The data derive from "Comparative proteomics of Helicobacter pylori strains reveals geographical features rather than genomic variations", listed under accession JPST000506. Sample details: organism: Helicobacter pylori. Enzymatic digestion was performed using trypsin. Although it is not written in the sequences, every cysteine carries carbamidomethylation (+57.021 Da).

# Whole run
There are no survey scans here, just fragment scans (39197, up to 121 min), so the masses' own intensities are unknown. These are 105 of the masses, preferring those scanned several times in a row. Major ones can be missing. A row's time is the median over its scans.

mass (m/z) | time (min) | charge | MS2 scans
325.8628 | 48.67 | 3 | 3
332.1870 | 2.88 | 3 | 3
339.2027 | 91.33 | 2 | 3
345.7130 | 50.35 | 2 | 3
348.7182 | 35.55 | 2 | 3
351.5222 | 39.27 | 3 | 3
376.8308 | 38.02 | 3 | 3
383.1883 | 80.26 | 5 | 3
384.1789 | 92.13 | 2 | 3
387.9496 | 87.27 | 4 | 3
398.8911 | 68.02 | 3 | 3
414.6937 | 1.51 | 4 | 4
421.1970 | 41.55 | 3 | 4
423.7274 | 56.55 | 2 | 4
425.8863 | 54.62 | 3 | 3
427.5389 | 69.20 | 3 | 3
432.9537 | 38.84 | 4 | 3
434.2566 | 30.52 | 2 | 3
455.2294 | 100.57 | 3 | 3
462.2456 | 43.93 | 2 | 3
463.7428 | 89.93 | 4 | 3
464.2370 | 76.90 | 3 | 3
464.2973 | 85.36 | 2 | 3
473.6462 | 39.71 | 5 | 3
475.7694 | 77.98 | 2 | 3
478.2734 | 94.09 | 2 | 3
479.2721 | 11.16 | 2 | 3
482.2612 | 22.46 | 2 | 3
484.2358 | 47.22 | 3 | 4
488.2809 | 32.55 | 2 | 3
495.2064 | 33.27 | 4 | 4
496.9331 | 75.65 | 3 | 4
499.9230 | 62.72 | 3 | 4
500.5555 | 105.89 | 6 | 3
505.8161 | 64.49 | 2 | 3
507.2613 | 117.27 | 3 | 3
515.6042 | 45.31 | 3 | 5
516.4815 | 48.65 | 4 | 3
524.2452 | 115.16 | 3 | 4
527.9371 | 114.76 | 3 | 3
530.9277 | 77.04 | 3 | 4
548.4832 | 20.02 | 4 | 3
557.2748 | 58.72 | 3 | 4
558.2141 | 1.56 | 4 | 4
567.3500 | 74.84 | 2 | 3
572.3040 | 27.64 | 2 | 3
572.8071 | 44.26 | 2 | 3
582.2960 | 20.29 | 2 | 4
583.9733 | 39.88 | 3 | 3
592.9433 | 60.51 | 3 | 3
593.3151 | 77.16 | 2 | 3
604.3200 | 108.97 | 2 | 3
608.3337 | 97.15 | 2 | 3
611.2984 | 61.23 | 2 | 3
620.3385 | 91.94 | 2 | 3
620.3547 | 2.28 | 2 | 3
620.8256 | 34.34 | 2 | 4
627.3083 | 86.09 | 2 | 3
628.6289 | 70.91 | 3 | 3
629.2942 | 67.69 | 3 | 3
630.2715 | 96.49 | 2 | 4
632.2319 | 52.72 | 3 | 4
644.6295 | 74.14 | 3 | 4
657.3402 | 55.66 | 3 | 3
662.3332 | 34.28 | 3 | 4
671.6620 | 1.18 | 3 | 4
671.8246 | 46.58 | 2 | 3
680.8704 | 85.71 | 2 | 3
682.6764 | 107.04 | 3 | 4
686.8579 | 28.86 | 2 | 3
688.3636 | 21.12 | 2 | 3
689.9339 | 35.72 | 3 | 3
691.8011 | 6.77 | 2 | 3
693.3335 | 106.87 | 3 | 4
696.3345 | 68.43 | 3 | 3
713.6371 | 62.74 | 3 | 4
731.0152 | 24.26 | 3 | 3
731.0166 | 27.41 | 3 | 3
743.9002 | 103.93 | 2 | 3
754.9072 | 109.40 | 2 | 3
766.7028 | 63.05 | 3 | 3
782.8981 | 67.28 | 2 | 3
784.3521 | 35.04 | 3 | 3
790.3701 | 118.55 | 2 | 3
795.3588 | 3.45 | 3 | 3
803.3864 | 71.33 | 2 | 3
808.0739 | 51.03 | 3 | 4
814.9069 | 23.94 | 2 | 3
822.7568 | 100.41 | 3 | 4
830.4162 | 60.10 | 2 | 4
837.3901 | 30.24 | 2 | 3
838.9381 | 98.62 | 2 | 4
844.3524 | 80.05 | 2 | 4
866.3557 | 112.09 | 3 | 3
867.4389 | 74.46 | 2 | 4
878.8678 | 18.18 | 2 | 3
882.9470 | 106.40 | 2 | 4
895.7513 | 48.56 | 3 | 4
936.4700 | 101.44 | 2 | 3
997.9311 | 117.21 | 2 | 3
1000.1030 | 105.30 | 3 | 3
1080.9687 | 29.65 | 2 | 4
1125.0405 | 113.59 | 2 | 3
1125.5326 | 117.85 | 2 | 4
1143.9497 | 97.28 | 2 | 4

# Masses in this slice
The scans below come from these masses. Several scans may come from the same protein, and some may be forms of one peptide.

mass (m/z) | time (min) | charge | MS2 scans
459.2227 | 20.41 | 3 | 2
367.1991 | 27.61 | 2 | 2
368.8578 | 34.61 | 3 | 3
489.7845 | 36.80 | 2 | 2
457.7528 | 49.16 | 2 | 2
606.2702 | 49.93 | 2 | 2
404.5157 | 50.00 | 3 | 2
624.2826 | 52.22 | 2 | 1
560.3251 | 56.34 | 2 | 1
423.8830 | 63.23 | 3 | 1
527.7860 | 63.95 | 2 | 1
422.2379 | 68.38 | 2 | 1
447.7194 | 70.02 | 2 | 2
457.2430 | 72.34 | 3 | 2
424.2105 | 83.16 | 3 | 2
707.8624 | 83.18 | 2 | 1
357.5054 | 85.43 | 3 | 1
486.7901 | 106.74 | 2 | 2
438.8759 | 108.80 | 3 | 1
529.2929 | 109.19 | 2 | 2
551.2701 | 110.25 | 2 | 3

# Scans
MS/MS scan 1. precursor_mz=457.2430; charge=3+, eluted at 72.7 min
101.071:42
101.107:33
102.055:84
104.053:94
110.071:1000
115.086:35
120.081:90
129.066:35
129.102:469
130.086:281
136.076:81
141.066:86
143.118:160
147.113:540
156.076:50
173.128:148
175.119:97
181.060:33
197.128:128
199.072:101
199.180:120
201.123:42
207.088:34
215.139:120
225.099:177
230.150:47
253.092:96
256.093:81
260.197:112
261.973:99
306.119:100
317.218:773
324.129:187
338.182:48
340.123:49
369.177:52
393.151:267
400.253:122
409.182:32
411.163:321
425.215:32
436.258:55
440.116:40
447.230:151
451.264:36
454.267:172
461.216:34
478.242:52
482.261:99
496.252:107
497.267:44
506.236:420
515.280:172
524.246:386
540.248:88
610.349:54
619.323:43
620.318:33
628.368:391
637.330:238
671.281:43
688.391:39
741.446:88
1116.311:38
Ion assignments: -
Putative peptide: unidentified

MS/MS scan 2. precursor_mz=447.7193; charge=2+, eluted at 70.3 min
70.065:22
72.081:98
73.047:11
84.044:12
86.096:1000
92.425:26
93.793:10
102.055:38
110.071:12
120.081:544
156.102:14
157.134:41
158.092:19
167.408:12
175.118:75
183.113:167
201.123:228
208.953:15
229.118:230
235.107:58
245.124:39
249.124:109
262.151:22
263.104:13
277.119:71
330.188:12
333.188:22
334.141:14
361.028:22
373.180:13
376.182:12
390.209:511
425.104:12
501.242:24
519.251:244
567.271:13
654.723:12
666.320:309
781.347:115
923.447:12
Ion assignments: E-H2O immonium (84.04); L/I immonium (86.10); E immonium (102.06); F immonium (120.08); y1-NH3 (158.09); y1 (175.12); a2 (201.12); b2 (229.12); int. DF-CO (235.11); y2-NH3 (245.12); int. FE-CO (249.12); y2 (262.15); int. DF (263.10); int. FE (277.12); y3 (333.19); int. FEG (334.14); y4-NH3 (373.18); y4 (390.21); y5-H2O (501.24); y5 (519.25); y6 (666.32); y7 (781.35)
Putative peptide: LDFEGASR
Match confidence: 99%
Source protein: a variant or close relative of Acetone carboxylase subunit alpha (F7209_03990, A0ABD6HIV7)

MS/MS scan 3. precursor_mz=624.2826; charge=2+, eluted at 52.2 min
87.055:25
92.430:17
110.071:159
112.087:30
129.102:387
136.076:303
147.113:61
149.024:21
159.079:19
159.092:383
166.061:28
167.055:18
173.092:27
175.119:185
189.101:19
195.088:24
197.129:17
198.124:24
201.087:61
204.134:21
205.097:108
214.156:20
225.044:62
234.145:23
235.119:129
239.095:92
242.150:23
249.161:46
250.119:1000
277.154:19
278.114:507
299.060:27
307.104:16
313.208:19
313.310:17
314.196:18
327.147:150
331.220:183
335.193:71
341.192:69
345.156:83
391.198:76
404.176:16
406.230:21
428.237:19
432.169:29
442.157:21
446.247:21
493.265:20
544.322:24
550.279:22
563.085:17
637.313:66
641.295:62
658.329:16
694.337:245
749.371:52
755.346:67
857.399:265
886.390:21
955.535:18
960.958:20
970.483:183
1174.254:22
Ion assignments: N immonium (87.06); R-NH3 immonium (112.09); b2 (159.08); W immonium (159.09); y1 (175.12); y2-H2O (313.21); y2-NH3 (314.20); b3-H2O (327.15); y2 (331.22); b3 (345.16); y3-H2O (428.24); int. WMN (432.17); int. NPDD (442.16); y3 (446.25); y5-NH3 (641.30); y5 (658.33); y6-NH3 (755.35); y7-NH3 (886.39)
Putative peptide: GTWMNPDDRR
Match confidence: 99%
Source protein: Acetone carboxylase subunit alpha (F7209_03990, A0ABD6HIV7)

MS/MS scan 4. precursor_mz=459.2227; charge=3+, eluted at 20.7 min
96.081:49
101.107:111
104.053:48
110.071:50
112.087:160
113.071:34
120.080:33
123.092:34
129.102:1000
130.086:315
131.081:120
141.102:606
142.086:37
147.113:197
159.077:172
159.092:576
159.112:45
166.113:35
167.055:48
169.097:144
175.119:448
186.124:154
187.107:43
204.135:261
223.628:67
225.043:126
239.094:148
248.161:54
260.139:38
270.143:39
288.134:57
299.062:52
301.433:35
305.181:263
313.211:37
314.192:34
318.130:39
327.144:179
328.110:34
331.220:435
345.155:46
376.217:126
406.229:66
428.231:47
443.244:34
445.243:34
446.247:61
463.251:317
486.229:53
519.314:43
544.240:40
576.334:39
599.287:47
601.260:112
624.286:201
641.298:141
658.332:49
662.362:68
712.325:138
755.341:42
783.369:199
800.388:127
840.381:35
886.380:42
Against scan 3, this peptide measures about 128.10 Da heavier. The peaks in common include that scan's y1, y2, y3 and y5.
Ion assignments: a1 (101.11); M immonium (104.05); R-NH3 immonium (112.09); W immonium (159.09); y2++ (166.11); b2-NH3 (169.10); y1 (175.12); b2 (186.12); y3++ (223.63); b3-NH3 (270.14); y2-H2O (313.21); y2-NH3 (314.19); int. GTW-H2O (327.14); y2 (331.22); int. GTW (345.16); y3 (446.25); y10++ (624.29); y5-NH3 (641.30); y5 (658.33); y6-NH3 (755.34); y7-NH3 (886.38)
Putative peptide: KGTWMNPDDRR
Match confidence: 99%
Source protein: Acetone carboxylase subunit alpha (F7209_03990, A0ABD6HIV7)

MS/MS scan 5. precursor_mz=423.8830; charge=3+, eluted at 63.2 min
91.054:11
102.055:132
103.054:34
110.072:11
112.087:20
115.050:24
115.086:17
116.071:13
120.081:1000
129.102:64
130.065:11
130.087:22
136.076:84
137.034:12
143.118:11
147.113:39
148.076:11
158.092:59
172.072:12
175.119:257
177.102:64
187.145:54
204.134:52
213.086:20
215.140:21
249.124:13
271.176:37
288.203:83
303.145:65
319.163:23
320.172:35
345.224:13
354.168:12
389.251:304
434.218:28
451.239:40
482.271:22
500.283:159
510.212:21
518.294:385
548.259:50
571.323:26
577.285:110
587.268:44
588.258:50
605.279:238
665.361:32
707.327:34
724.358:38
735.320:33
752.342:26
Ion assignments: E immonium (102.06); R-NH3 immonium (112.09); int. GG (115.05); F immonium (120.08); Y immonium (136.08); y1-NH3 (158.09); int. GN (172.07); y1 (175.12); int. TL-CO (187.15); int. TL (215.14); y2-NH3 (271.18); y2 (288.20); b6++ (303.15); b2 (320.17); y3 (389.25); b4 (434.22); y4-H2O (500.28); y4 (518.29); b5 (548.26); a6 (577.29); b6-H2O (587.27); b6-NH3 (588.26); b6 (605.28); y5 (665.36); a7 (724.36); b7-NH3 (735.32); b7 (752.34)
Putative peptide: YRGGNGFETLR
Match confidence: 99%
Source protein: Acetone carboxylase subunit alpha (F7209_03990, A0ABD6HIV7)

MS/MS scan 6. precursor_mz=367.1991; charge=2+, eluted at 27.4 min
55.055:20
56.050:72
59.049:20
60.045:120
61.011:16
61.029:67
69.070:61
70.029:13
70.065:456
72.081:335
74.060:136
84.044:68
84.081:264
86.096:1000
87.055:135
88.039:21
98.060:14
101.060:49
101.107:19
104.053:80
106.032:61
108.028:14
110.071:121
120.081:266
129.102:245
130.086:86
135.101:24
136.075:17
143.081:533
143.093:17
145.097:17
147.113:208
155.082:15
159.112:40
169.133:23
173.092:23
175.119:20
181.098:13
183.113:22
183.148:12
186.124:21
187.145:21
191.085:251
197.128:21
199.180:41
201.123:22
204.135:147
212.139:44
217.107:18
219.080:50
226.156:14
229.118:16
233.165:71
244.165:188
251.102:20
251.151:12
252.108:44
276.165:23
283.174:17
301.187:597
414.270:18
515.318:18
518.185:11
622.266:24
Ion assignments: a1 (60.05); P immonium (70.07); T immonium (74.06); K-NH3 immonium (84.08); L/I immonium (86.10); K immonium (101.11); M immonium (104.05); y1-H2O (129.10); y1-NH3 (130.09); y1 (147.11); int. PG (155.08); y2-H2O (186.12); a2 (191.09); y2 (204.14); b2 (219.08); y3-H2O (283.17); y3 (301.19); y4 (414.27); y5 (515.32)
Putative peptide: SMTIPGK
Match confidence: 99%
Source protein: Acetone carboxylase subunit alpha (F7209_03990, A0ABD6HIV7)

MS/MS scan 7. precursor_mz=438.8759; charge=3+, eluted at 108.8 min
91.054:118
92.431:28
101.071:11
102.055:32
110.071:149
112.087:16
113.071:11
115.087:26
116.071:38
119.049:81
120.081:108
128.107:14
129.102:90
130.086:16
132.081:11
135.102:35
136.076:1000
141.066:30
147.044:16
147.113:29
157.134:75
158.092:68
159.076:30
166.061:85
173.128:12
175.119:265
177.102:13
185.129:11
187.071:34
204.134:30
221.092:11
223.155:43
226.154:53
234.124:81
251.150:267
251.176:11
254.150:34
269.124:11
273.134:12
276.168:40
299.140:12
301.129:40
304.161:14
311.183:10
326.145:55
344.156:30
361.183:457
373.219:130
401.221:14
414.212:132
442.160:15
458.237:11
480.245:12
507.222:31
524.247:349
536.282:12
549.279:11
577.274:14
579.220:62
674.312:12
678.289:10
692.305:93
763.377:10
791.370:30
Ion assignments: E immonium (102.06); H immonium (110.07); R-NH3 immonium (112.09); Y immonium (136.08); y1-NH3 (158.09); int. GE-CO (159.08); y1 (175.12); int. GE (187.07); int. YG (221.09); a2 (223.16); b2 (251.15); int. HY-CO (273.13); int. HY (301.13); y2 (304.16); y3-NH3 (344.16); y3 (361.18); b3 (414.21); int. YYD (442.16); y4-NH3 (507.22); y4 (524.25); a4 (549.28); b4 (577.27); int. HYYD (579.22); b5 (692.31); a6 (763.38); b6 (791.37)
Putative peptide: IHYYDVYGER
Match confidence: 99%
Source protein: site-specific DNA-methyltransferase (adenine-specific) (DD776_07450, A0A496J5T8)

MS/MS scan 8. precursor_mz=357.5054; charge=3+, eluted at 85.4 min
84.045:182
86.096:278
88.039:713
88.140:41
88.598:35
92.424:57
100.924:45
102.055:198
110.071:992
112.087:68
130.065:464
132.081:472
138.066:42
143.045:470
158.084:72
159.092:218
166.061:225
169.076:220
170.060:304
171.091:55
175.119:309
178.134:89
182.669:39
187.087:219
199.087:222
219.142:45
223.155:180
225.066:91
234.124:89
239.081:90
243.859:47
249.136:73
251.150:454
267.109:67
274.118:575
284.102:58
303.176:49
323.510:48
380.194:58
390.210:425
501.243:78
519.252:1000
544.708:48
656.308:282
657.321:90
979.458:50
Ion assignments: E-H2O immonium (84.05); L/I immonium (86.10); a1 (88.04); E immonium (102.06); H immonium (110.07); R-NH3 immonium (112.09); W immonium (159.09); y1 (175.12); int. LH-CO (223.16); int. LH (251.15); int. HE (267.11); a2 (274.12); b2-H2O (284.10); y2 (303.18); int. LHE (380.19); y3 (390.21); y4-H2O (501.24); y4 (519.25); y5 (656.31)
Putative peptide: DWLHESQR
Match confidence: 98%
Source protein: Acetone carboxylase subunit alpha (F7209_03990, A0ABD6HIV7)

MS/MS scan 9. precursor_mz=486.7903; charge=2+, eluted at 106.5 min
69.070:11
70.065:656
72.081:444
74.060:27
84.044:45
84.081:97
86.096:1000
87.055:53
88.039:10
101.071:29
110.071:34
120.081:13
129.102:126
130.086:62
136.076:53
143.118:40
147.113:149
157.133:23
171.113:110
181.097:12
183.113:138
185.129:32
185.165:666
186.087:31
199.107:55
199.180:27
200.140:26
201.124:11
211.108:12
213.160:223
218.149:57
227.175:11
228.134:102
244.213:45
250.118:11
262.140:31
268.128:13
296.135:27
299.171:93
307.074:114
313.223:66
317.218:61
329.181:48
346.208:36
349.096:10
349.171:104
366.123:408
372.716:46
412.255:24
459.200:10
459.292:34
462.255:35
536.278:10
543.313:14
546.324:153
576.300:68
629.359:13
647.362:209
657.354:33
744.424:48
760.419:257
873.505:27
Ion assignments: V immonium (72.08); K-NH3 immonium (84.08); L/I immonium (86.10); N immonium (87.06); D immonium (88.04); y1-H2O (129.10); y1-NH3 (130.09); y1 (147.11); int. LA-CO (157.13); int. LS-H2O (183.11); int. LA (185.13); a2 (185.17); int. AN (186.09); int. IL-CO (199.18); int. NL-CO (200.14); int. LS (201.12); b2 (213.16); int. IL (227.18); int. NL (228.13); y2 (262.14); int. LAN (299.17); y3 (349.17); int. ILAN (412.26); y4 (462.26); y5 (576.30); y7 (760.42); y8 (873.51)
Putative peptide: VILANLSDK
Match confidence: 99%
Source protein: Deoxyuridine 5'-triphosphate nucleotidohydrolase (dut, O25536)

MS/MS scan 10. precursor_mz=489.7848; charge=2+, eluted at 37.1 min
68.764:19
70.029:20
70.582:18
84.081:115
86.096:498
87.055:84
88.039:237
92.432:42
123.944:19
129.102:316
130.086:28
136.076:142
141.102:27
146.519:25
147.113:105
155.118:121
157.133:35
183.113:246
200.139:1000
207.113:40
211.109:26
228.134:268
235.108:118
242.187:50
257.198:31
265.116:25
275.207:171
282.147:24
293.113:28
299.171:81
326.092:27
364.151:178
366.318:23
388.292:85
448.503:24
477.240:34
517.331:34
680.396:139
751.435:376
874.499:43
Ion assignments: K-NH3 immonium (84.08); L/I immonium (86.10); a1 (87.06); y1-H2O (129.10); y1-NH3 (130.09); Y immonium (136.08); y1 (147.11); a2 (200.14); int. AY-CO (207.11); b2-NH3 (211.11); b2 (228.13); int. AY (235.11); int. IK (242.19); y2-H2O (257.20); int. YE-CO (265.12); y2 (275.21); b3-NH3 (282.15); int. YE (293.11); b3 (299.17); int. AYE (364.15); y3 (388.29); y4 (517.33); y5 (680.40); y6 (751.44)
Putative peptide: NLAYEIKK
Match confidence: 99%
Source protein: Small ribosomal subunit protein bS6 (rpsF, P56013)

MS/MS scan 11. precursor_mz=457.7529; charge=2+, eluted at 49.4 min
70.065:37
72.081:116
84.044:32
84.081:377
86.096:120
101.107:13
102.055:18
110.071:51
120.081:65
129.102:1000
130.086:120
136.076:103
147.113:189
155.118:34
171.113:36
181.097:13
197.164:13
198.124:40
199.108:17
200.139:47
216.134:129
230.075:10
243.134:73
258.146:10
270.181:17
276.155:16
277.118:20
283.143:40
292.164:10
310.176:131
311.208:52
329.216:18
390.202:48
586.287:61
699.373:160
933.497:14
Ion assignments: E-H2O immonium (84.04); K-NH3 immonium (84.08); L/I immonium (86.10); K immonium (101.11); E immonium (102.06); F immonium (120.08); y1-H2O (129.10); y1-NH3 (130.09); Y immonium (136.08); y1 (147.11); b2-H2O (198.12); b2-NH3 (199.11); b2 (216.13); y2-H2O (292.16); y2 (310.18); b3-H2O (311.21); b3 (329.22); int. IEF (390.20); y4 (586.29); y5 (699.37)
Putative peptide: SKIEFYK
Match confidence: 90%
Source protein: Small ribosomal subunit protein bS6 (rpsF, P56013)

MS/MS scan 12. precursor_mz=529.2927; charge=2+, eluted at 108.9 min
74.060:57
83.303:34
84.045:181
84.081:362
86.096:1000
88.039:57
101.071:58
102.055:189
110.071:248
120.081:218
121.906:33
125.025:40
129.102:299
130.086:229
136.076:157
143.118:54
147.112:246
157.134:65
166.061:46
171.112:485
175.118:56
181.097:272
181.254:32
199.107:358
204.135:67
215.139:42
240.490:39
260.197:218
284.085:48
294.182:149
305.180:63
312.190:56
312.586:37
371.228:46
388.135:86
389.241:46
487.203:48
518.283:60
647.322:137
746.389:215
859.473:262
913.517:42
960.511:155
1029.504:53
Ion assignments: T immonium (74.06); E-H2O immonium (84.05); K-NH3 immonium (84.08); L/I immonium (86.10); E immonium (102.06); y1-H2O (129.10); y1-NH3 (130.09); y1 (147.11); a2 (171.11); b2-H2O (181.10); b2 (199.11); int. TL (215.14); y2 (260.20); b3-H2O (294.18); b3 (312.19); y3-H2O (371.23); int. EEE (388.14); y3 (389.24); int. VEEE (487.20); y4 (518.28); y5 (647.32); y6 (746.39); y7 (859.47); y8 (960.51)
Putative peptide: PTLVEEEIK
Match confidence: 99%
Source protein: Small ribosomal subunit protein bS6 (rpsF, P56013)

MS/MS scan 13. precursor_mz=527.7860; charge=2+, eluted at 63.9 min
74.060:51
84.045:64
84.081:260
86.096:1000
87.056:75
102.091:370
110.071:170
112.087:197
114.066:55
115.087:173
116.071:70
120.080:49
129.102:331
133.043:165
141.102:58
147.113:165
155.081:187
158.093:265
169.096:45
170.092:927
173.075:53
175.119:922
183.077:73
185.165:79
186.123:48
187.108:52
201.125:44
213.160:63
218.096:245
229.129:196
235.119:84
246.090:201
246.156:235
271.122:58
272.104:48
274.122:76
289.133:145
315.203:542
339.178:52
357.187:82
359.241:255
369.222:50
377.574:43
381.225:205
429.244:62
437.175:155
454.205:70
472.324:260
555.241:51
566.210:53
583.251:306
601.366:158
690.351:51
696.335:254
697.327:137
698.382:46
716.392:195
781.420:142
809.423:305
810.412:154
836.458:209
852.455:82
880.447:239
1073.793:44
Ion assignments: a1 (84.05); L/I immonium (86.10); R-NH3 immonium (112.09); a2 (155.08); y1-NH3 (158.09); y1 (175.12); b2 (183.08); y2-NH3 (229.13); y2 (246.16); b3 (339.18); y3 (359.24); b4-NH3 (437.18); b4 (454.21); y4 (472.32); b5 (583.25); y5 (601.37); b6 (696.34); y6-H2O (698.38); y6 (716.39); a7 (781.42); b7 (809.42); a8 (852.46); b8 (880.45)
Putative peptide: (pyro)-QARDEILAR
Match confidence: 99%
Source protein: Acetone carboxylase subunit alpha (F7209_03990, A0ABD6HIV7)

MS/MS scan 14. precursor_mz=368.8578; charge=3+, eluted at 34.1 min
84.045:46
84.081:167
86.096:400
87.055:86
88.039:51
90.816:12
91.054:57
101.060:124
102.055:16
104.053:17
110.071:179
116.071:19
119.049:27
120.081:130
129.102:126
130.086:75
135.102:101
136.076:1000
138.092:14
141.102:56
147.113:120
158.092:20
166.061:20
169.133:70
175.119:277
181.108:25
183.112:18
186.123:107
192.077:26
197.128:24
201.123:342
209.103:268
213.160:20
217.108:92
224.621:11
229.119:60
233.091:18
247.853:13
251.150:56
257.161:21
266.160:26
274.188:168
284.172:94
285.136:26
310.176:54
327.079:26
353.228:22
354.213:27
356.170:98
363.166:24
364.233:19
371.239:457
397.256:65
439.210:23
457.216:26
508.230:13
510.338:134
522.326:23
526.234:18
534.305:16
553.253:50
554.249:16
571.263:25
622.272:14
Ion assignments: N immonium (87.06); H immonium (110.07); F immonium (120.08); Y immonium (136.08); y1-NH3 (158.09); int. PV-CO (169.13); y1 (175.12); a2 (181.11); y3++ (186.12); int. PV (197.13); b2 (209.10); y2-NH3 (257.16); y2 (274.19); int. HF (285.14); y3-H2O (353.23); y3-NH3 (354.21); b3 (356.17); int. FTN (363.17); y3 (371.24); b4-H2O (439.21); b4 (457.22); y4 (534.31); b5-H2O (553.25); b5 (571.26)
Putative peptide: AHFTNYPVR
Match confidence: 99%
Source protein: Cell division protein FtsA (ftsA, A0AAE7TR08)

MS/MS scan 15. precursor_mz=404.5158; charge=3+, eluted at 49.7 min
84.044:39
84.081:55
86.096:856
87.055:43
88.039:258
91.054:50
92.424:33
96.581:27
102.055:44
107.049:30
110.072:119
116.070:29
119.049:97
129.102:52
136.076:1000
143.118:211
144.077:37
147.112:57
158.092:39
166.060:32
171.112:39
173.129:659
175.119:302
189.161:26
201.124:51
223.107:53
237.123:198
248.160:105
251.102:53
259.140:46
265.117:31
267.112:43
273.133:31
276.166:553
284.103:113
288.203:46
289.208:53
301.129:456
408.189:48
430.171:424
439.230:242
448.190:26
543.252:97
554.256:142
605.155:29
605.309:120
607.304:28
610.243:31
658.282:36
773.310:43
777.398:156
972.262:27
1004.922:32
Ion assignments: E-H2O immonium (84.04); L/I immonium (86.10); D immonium (88.04); E immonium (102.06); H immonium (110.07); Y immonium (136.08); y1-NH3 (158.09); y1 (175.12); int. YT-CO (237.12); y2-NH3 (259.14); int. YT (265.12); a2 (273.13); y2 (276.17); b2 (301.13); b3 (430.17); y3 (439.23); b4 (543.25); y4 (554.26); b5 (658.28); b6 (773.31)
Putative peptide: YHEIDDYTR
Match confidence: 99%
Source protein: Cell division protein FtsA (ftsA, A0AAE7TR08)

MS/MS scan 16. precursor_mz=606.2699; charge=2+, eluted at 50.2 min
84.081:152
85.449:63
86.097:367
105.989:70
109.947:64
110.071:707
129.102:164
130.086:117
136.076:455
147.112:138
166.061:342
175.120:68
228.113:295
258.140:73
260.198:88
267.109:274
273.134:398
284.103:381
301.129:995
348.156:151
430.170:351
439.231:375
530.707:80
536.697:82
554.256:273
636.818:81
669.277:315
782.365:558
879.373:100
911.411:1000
The same neutral mass as scan 15, in a different charge state and at about the same time. The peaks in common include scan 15's b2, b3, y1, y3 and y4.
Ion assignments: L/I immonium (86.10); H immonium (110.07); Y immonium (136.08); y1 (175.12); int. HE (267.11); a2 (273.13); b2 (301.13); b3 (430.17); y3 (439.23); y4 (554.26); y5 (669.28); y6 (782.37); y7 (911.41)
Putative peptide: YHEIDDYTR
Match confidence: 99%
Source protein: Cell division protein FtsA (ftsA, A0AAE7TR08)

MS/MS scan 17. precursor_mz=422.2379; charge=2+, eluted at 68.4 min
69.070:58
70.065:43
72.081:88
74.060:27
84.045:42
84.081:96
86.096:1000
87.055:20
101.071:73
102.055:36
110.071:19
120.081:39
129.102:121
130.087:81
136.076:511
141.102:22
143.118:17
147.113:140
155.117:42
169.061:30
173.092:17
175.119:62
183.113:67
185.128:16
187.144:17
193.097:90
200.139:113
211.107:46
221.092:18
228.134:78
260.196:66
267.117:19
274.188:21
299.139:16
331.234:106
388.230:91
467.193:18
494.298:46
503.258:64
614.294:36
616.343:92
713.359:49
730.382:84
Ion assignments: V immonium (72.08); L/I immonium (86.10); N immonium (87.06); y1 (175.12); a2 (200.14); b2-NH3 (211.11); b2 (228.13); y2 (274.19); y3 (388.23); y4 (503.26); y5 (616.34); y6-NH3 (713.36); y6 (730.38)
Putative peptide: INLDNVR
Match confidence: 99%
Source protein: site-specific DNA-methyltransferase (adenine-specific) (DD776_07450, A0A496J5T8)

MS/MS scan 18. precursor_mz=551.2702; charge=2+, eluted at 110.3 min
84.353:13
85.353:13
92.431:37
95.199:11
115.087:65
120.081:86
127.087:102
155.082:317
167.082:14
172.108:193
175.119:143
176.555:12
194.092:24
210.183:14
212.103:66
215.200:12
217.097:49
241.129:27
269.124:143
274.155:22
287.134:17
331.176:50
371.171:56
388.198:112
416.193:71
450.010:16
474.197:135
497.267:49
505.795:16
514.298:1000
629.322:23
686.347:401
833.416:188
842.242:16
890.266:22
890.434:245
Ion assignments: F immonium (120.08); int. GP-CO (127.09); int. GP (155.08); y1 (175.12); b3-H2O (194.09); b3 (212.10); a4 (241.13); b4 (269.12); y2-NH3 (287.13); a5 (388.20); b5 (416.19); int. PGFGD (474.20); y4-NH3 (497.27); y4 (514.30); y5 (629.32); y6 (686.35); y7 (833.42); y8 (890.43)
Putative peptide: GGPGFGDPIER
Match confidence: 99%
Source protein: Acetone carboxylase subunit alpha (F7209_03990, A0ABD6HIV7)

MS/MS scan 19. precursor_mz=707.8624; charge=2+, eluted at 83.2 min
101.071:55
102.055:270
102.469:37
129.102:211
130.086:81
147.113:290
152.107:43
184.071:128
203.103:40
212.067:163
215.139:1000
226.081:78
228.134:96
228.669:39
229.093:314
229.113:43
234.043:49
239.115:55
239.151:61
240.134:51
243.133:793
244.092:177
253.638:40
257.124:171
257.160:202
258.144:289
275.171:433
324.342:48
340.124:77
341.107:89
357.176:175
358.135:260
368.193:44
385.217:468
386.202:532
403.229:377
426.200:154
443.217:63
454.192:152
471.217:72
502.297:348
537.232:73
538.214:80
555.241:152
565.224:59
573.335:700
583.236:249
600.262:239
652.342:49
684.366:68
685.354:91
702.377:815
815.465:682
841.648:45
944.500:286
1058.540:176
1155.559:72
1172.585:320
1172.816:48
Ion assignments: Q immonium (101.07); E immonium (102.06); y1-H2O (129.10); y1-NH3 (130.09); y1 (147.11); a2 (215.14); int. EN-H2O (226.08); int. VQ (228.13); int. NN (229.09); b2 (243.13); int. EN (244.09); int. QQ (257.12); y2-H2O (257.16); y2-NH3 (258.14); y2 (275.17); int. ENN-H2O (340.12); b3 (357.18); int. ENN (358.14); y3-H2O (385.22); y3-NH3 (386.20); y3 (403.23); b4-NH3 (454.19); b4 (471.22); y4 (502.30); y5 (573.34); b5-NH3 (583.24); b5 (600.26); y6-H2O (684.37); y6-NH3 (685.35); y6 (702.38); y7 (815.47); y8 (944.50); y9 (1058.54); y10-NH3 (1155.56); y10 (1172.59)
Putative peptide: LENNELEAVQQK
Match confidence: 99%
Source protein: ATP F0F1 synthase subunit delta (HK440_06300, A0AAE7DVF9)

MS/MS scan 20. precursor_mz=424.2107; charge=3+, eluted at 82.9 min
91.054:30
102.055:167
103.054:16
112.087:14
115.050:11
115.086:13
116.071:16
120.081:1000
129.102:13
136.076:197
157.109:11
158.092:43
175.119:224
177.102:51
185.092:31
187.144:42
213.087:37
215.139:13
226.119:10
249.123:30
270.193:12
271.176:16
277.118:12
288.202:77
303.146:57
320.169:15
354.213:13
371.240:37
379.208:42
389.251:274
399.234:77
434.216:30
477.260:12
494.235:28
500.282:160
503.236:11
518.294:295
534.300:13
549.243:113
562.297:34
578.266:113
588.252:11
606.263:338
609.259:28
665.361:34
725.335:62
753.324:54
Relative to scan 5, this peptide measures about 0.98 Da heavier. Shared peaks include that scan's b2, b4, y1, y2, y3, y4 and y5. Shifted by that mass: scan 5's b5 to 549.24, b6 to 606.26, b7 to 753.32.
Ion assignments: E immonium (102.06); R-NH3 immonium (112.09); int. GG (115.05); F immonium (120.08); Y immonium (136.08); y1-H2O (157.11); y1-NH3 (158.09); y1 (175.12); int. TL-CO (187.14); int. TL (215.14); int. FE-CO (249.12); y2-H2O (270.19); y2-NH3 (271.18); int. FE (277.12); y2 (288.20); b2-NH3 (303.15); b2 (320.17); y3-H2O (371.24); y3 (389.25); b4 (434.22); y4-H2O (500.28); y4 (518.29); b5 (549.24); a6 (578.27); b6-H2O (588.25); b6 (606.26); y5 (665.36); a7 (725.34); b7 (753.32)
Putative peptide: YRGGN(deam)GFETLR
Match confidence: 99%
Source protein: Acetone carboxylase subunit alpha (F7209_03990, A0ABD6HIV7)

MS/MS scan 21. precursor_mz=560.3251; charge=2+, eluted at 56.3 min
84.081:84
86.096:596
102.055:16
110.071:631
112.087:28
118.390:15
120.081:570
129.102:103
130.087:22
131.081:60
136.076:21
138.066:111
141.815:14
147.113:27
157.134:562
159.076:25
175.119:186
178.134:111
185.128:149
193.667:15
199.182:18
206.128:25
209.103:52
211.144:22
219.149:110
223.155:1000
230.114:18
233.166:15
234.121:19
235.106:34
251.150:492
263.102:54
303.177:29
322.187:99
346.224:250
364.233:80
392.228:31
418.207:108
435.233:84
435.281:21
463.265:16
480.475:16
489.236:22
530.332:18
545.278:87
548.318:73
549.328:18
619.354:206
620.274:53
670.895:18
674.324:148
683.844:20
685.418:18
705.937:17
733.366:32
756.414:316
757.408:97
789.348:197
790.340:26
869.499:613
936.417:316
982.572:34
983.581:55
Ion assignments: L/I immonium (86.10); H immonium (110.07); R-NH3 immonium (112.09); Y immonium (136.08); y1 (175.12); int. HA (209.10); int. LP (211.14); a2 (223.16); b2 (251.15); int. LHA (322.19); b3-H2O (346.22); b3 (364.23); y3-NH3 (418.21); y3 (435.23); y4 (548.32); y5 (619.35); b6 (685.42); y6 (756.41); y7 (869.50); y8 (982.57)
Putative peptide: HILHALPYR
Match confidence: 99%
Source protein: Cell division protein FtsA (ftsA, A0AAE7TR08)
Apparently also in the isolation window: AIFDENQQR, charge 2, m/z 560.77; its peaks: b2 (185.13); y2 (303.18); y4 (545.28); y5 (674.32); y6 (789.35); y7 (936.42)

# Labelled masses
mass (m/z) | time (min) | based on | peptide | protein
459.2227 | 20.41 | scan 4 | KGTWMNPDDRR | Acetone carboxylase subunit alpha (A0ABD6HIV7)
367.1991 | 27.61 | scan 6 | SMTIPGK | Acetone carboxylase subunit alpha (A0ABD6HIV7)
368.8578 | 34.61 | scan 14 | AHFTNYPVR | ftsA
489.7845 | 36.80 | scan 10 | NLAYEIKK | rpsF
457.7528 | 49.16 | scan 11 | SKIEFYK | rpsF
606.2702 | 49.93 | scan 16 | YHEIDDYTR | ftsA
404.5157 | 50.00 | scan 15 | YHEIDDYTR | ftsA
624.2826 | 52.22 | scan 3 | GTWMNPDDRR | Acetone carboxylase subunit alpha (A0ABD6HIV7)
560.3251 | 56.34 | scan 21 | HILHALPYR | ftsA
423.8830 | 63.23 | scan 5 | YRGGNGFETLR | Acetone carboxylase subunit alpha (A0ABD6HIV7)
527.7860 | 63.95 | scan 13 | (pyro)-QARDEILAR | Acetone carboxylase subunit alpha (A0ABD6HIV7)
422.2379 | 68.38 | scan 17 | INLDNVR | site-specific DNA-methyltransferase (adenine-specific) (A0A496J5T8)
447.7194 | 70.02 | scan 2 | LDFEGASR | a variant or close relative of Acetone carboxylase subunit alpha (A0ABD6HIV7)
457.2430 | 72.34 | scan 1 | not assigned | -
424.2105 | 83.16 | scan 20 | YRGGN(deam)GFETLR | Acetone carboxylase subunit alpha (A0ABD6HIV7)
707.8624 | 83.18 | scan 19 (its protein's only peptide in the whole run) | LENNELEAVQQK | ATP F0F1 synthase subunit delta (A0AAE7DVF9) (rests on one peptide)
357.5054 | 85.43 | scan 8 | DWLHESQR | Acetone carboxylase subunit alpha (A0ABD6HIV7)
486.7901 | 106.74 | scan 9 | VILANLSDK | dut
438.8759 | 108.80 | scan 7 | IHYYDVYGER | site-specific DNA-methyltransferase (adenine-specific) (A0A496J5T8)
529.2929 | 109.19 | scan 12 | PTLVEEEIK | rpsF
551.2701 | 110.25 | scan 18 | GGPGFGDPIER | Acetone carboxylase subunit alpha (A0ABD6HIV7)

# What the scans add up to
- Scans 2, 3, 4, 5, 6, 8, 13, 18 and 20: 8 peptides of Acetone carboxylase subunit alpha (F7209_03990, A0ABD6HIV7) or of its close relatives.
- Scans 7 and 17: 2 peptides of site-specific DNA-methyltransferase (adenine-specific) (DD776_07450, A0A496J5T8). These scans cover residues 235-241 and 663-672 of its 1200 residues.
- Scans 10, 11 and 12: 3 peptides of Small ribosomal subunit protein bS6 (rpsF, P56013). These scans cover residues 12-27 and 47-54 of its 142 residues.
- Scans 14, 15, 16 and 21: 3 peptides of Cell division protein FtsA (ftsA, A0AAE7TR08). These scans cover residues 152-160, 372-380 and 429-437 of its 498 residues.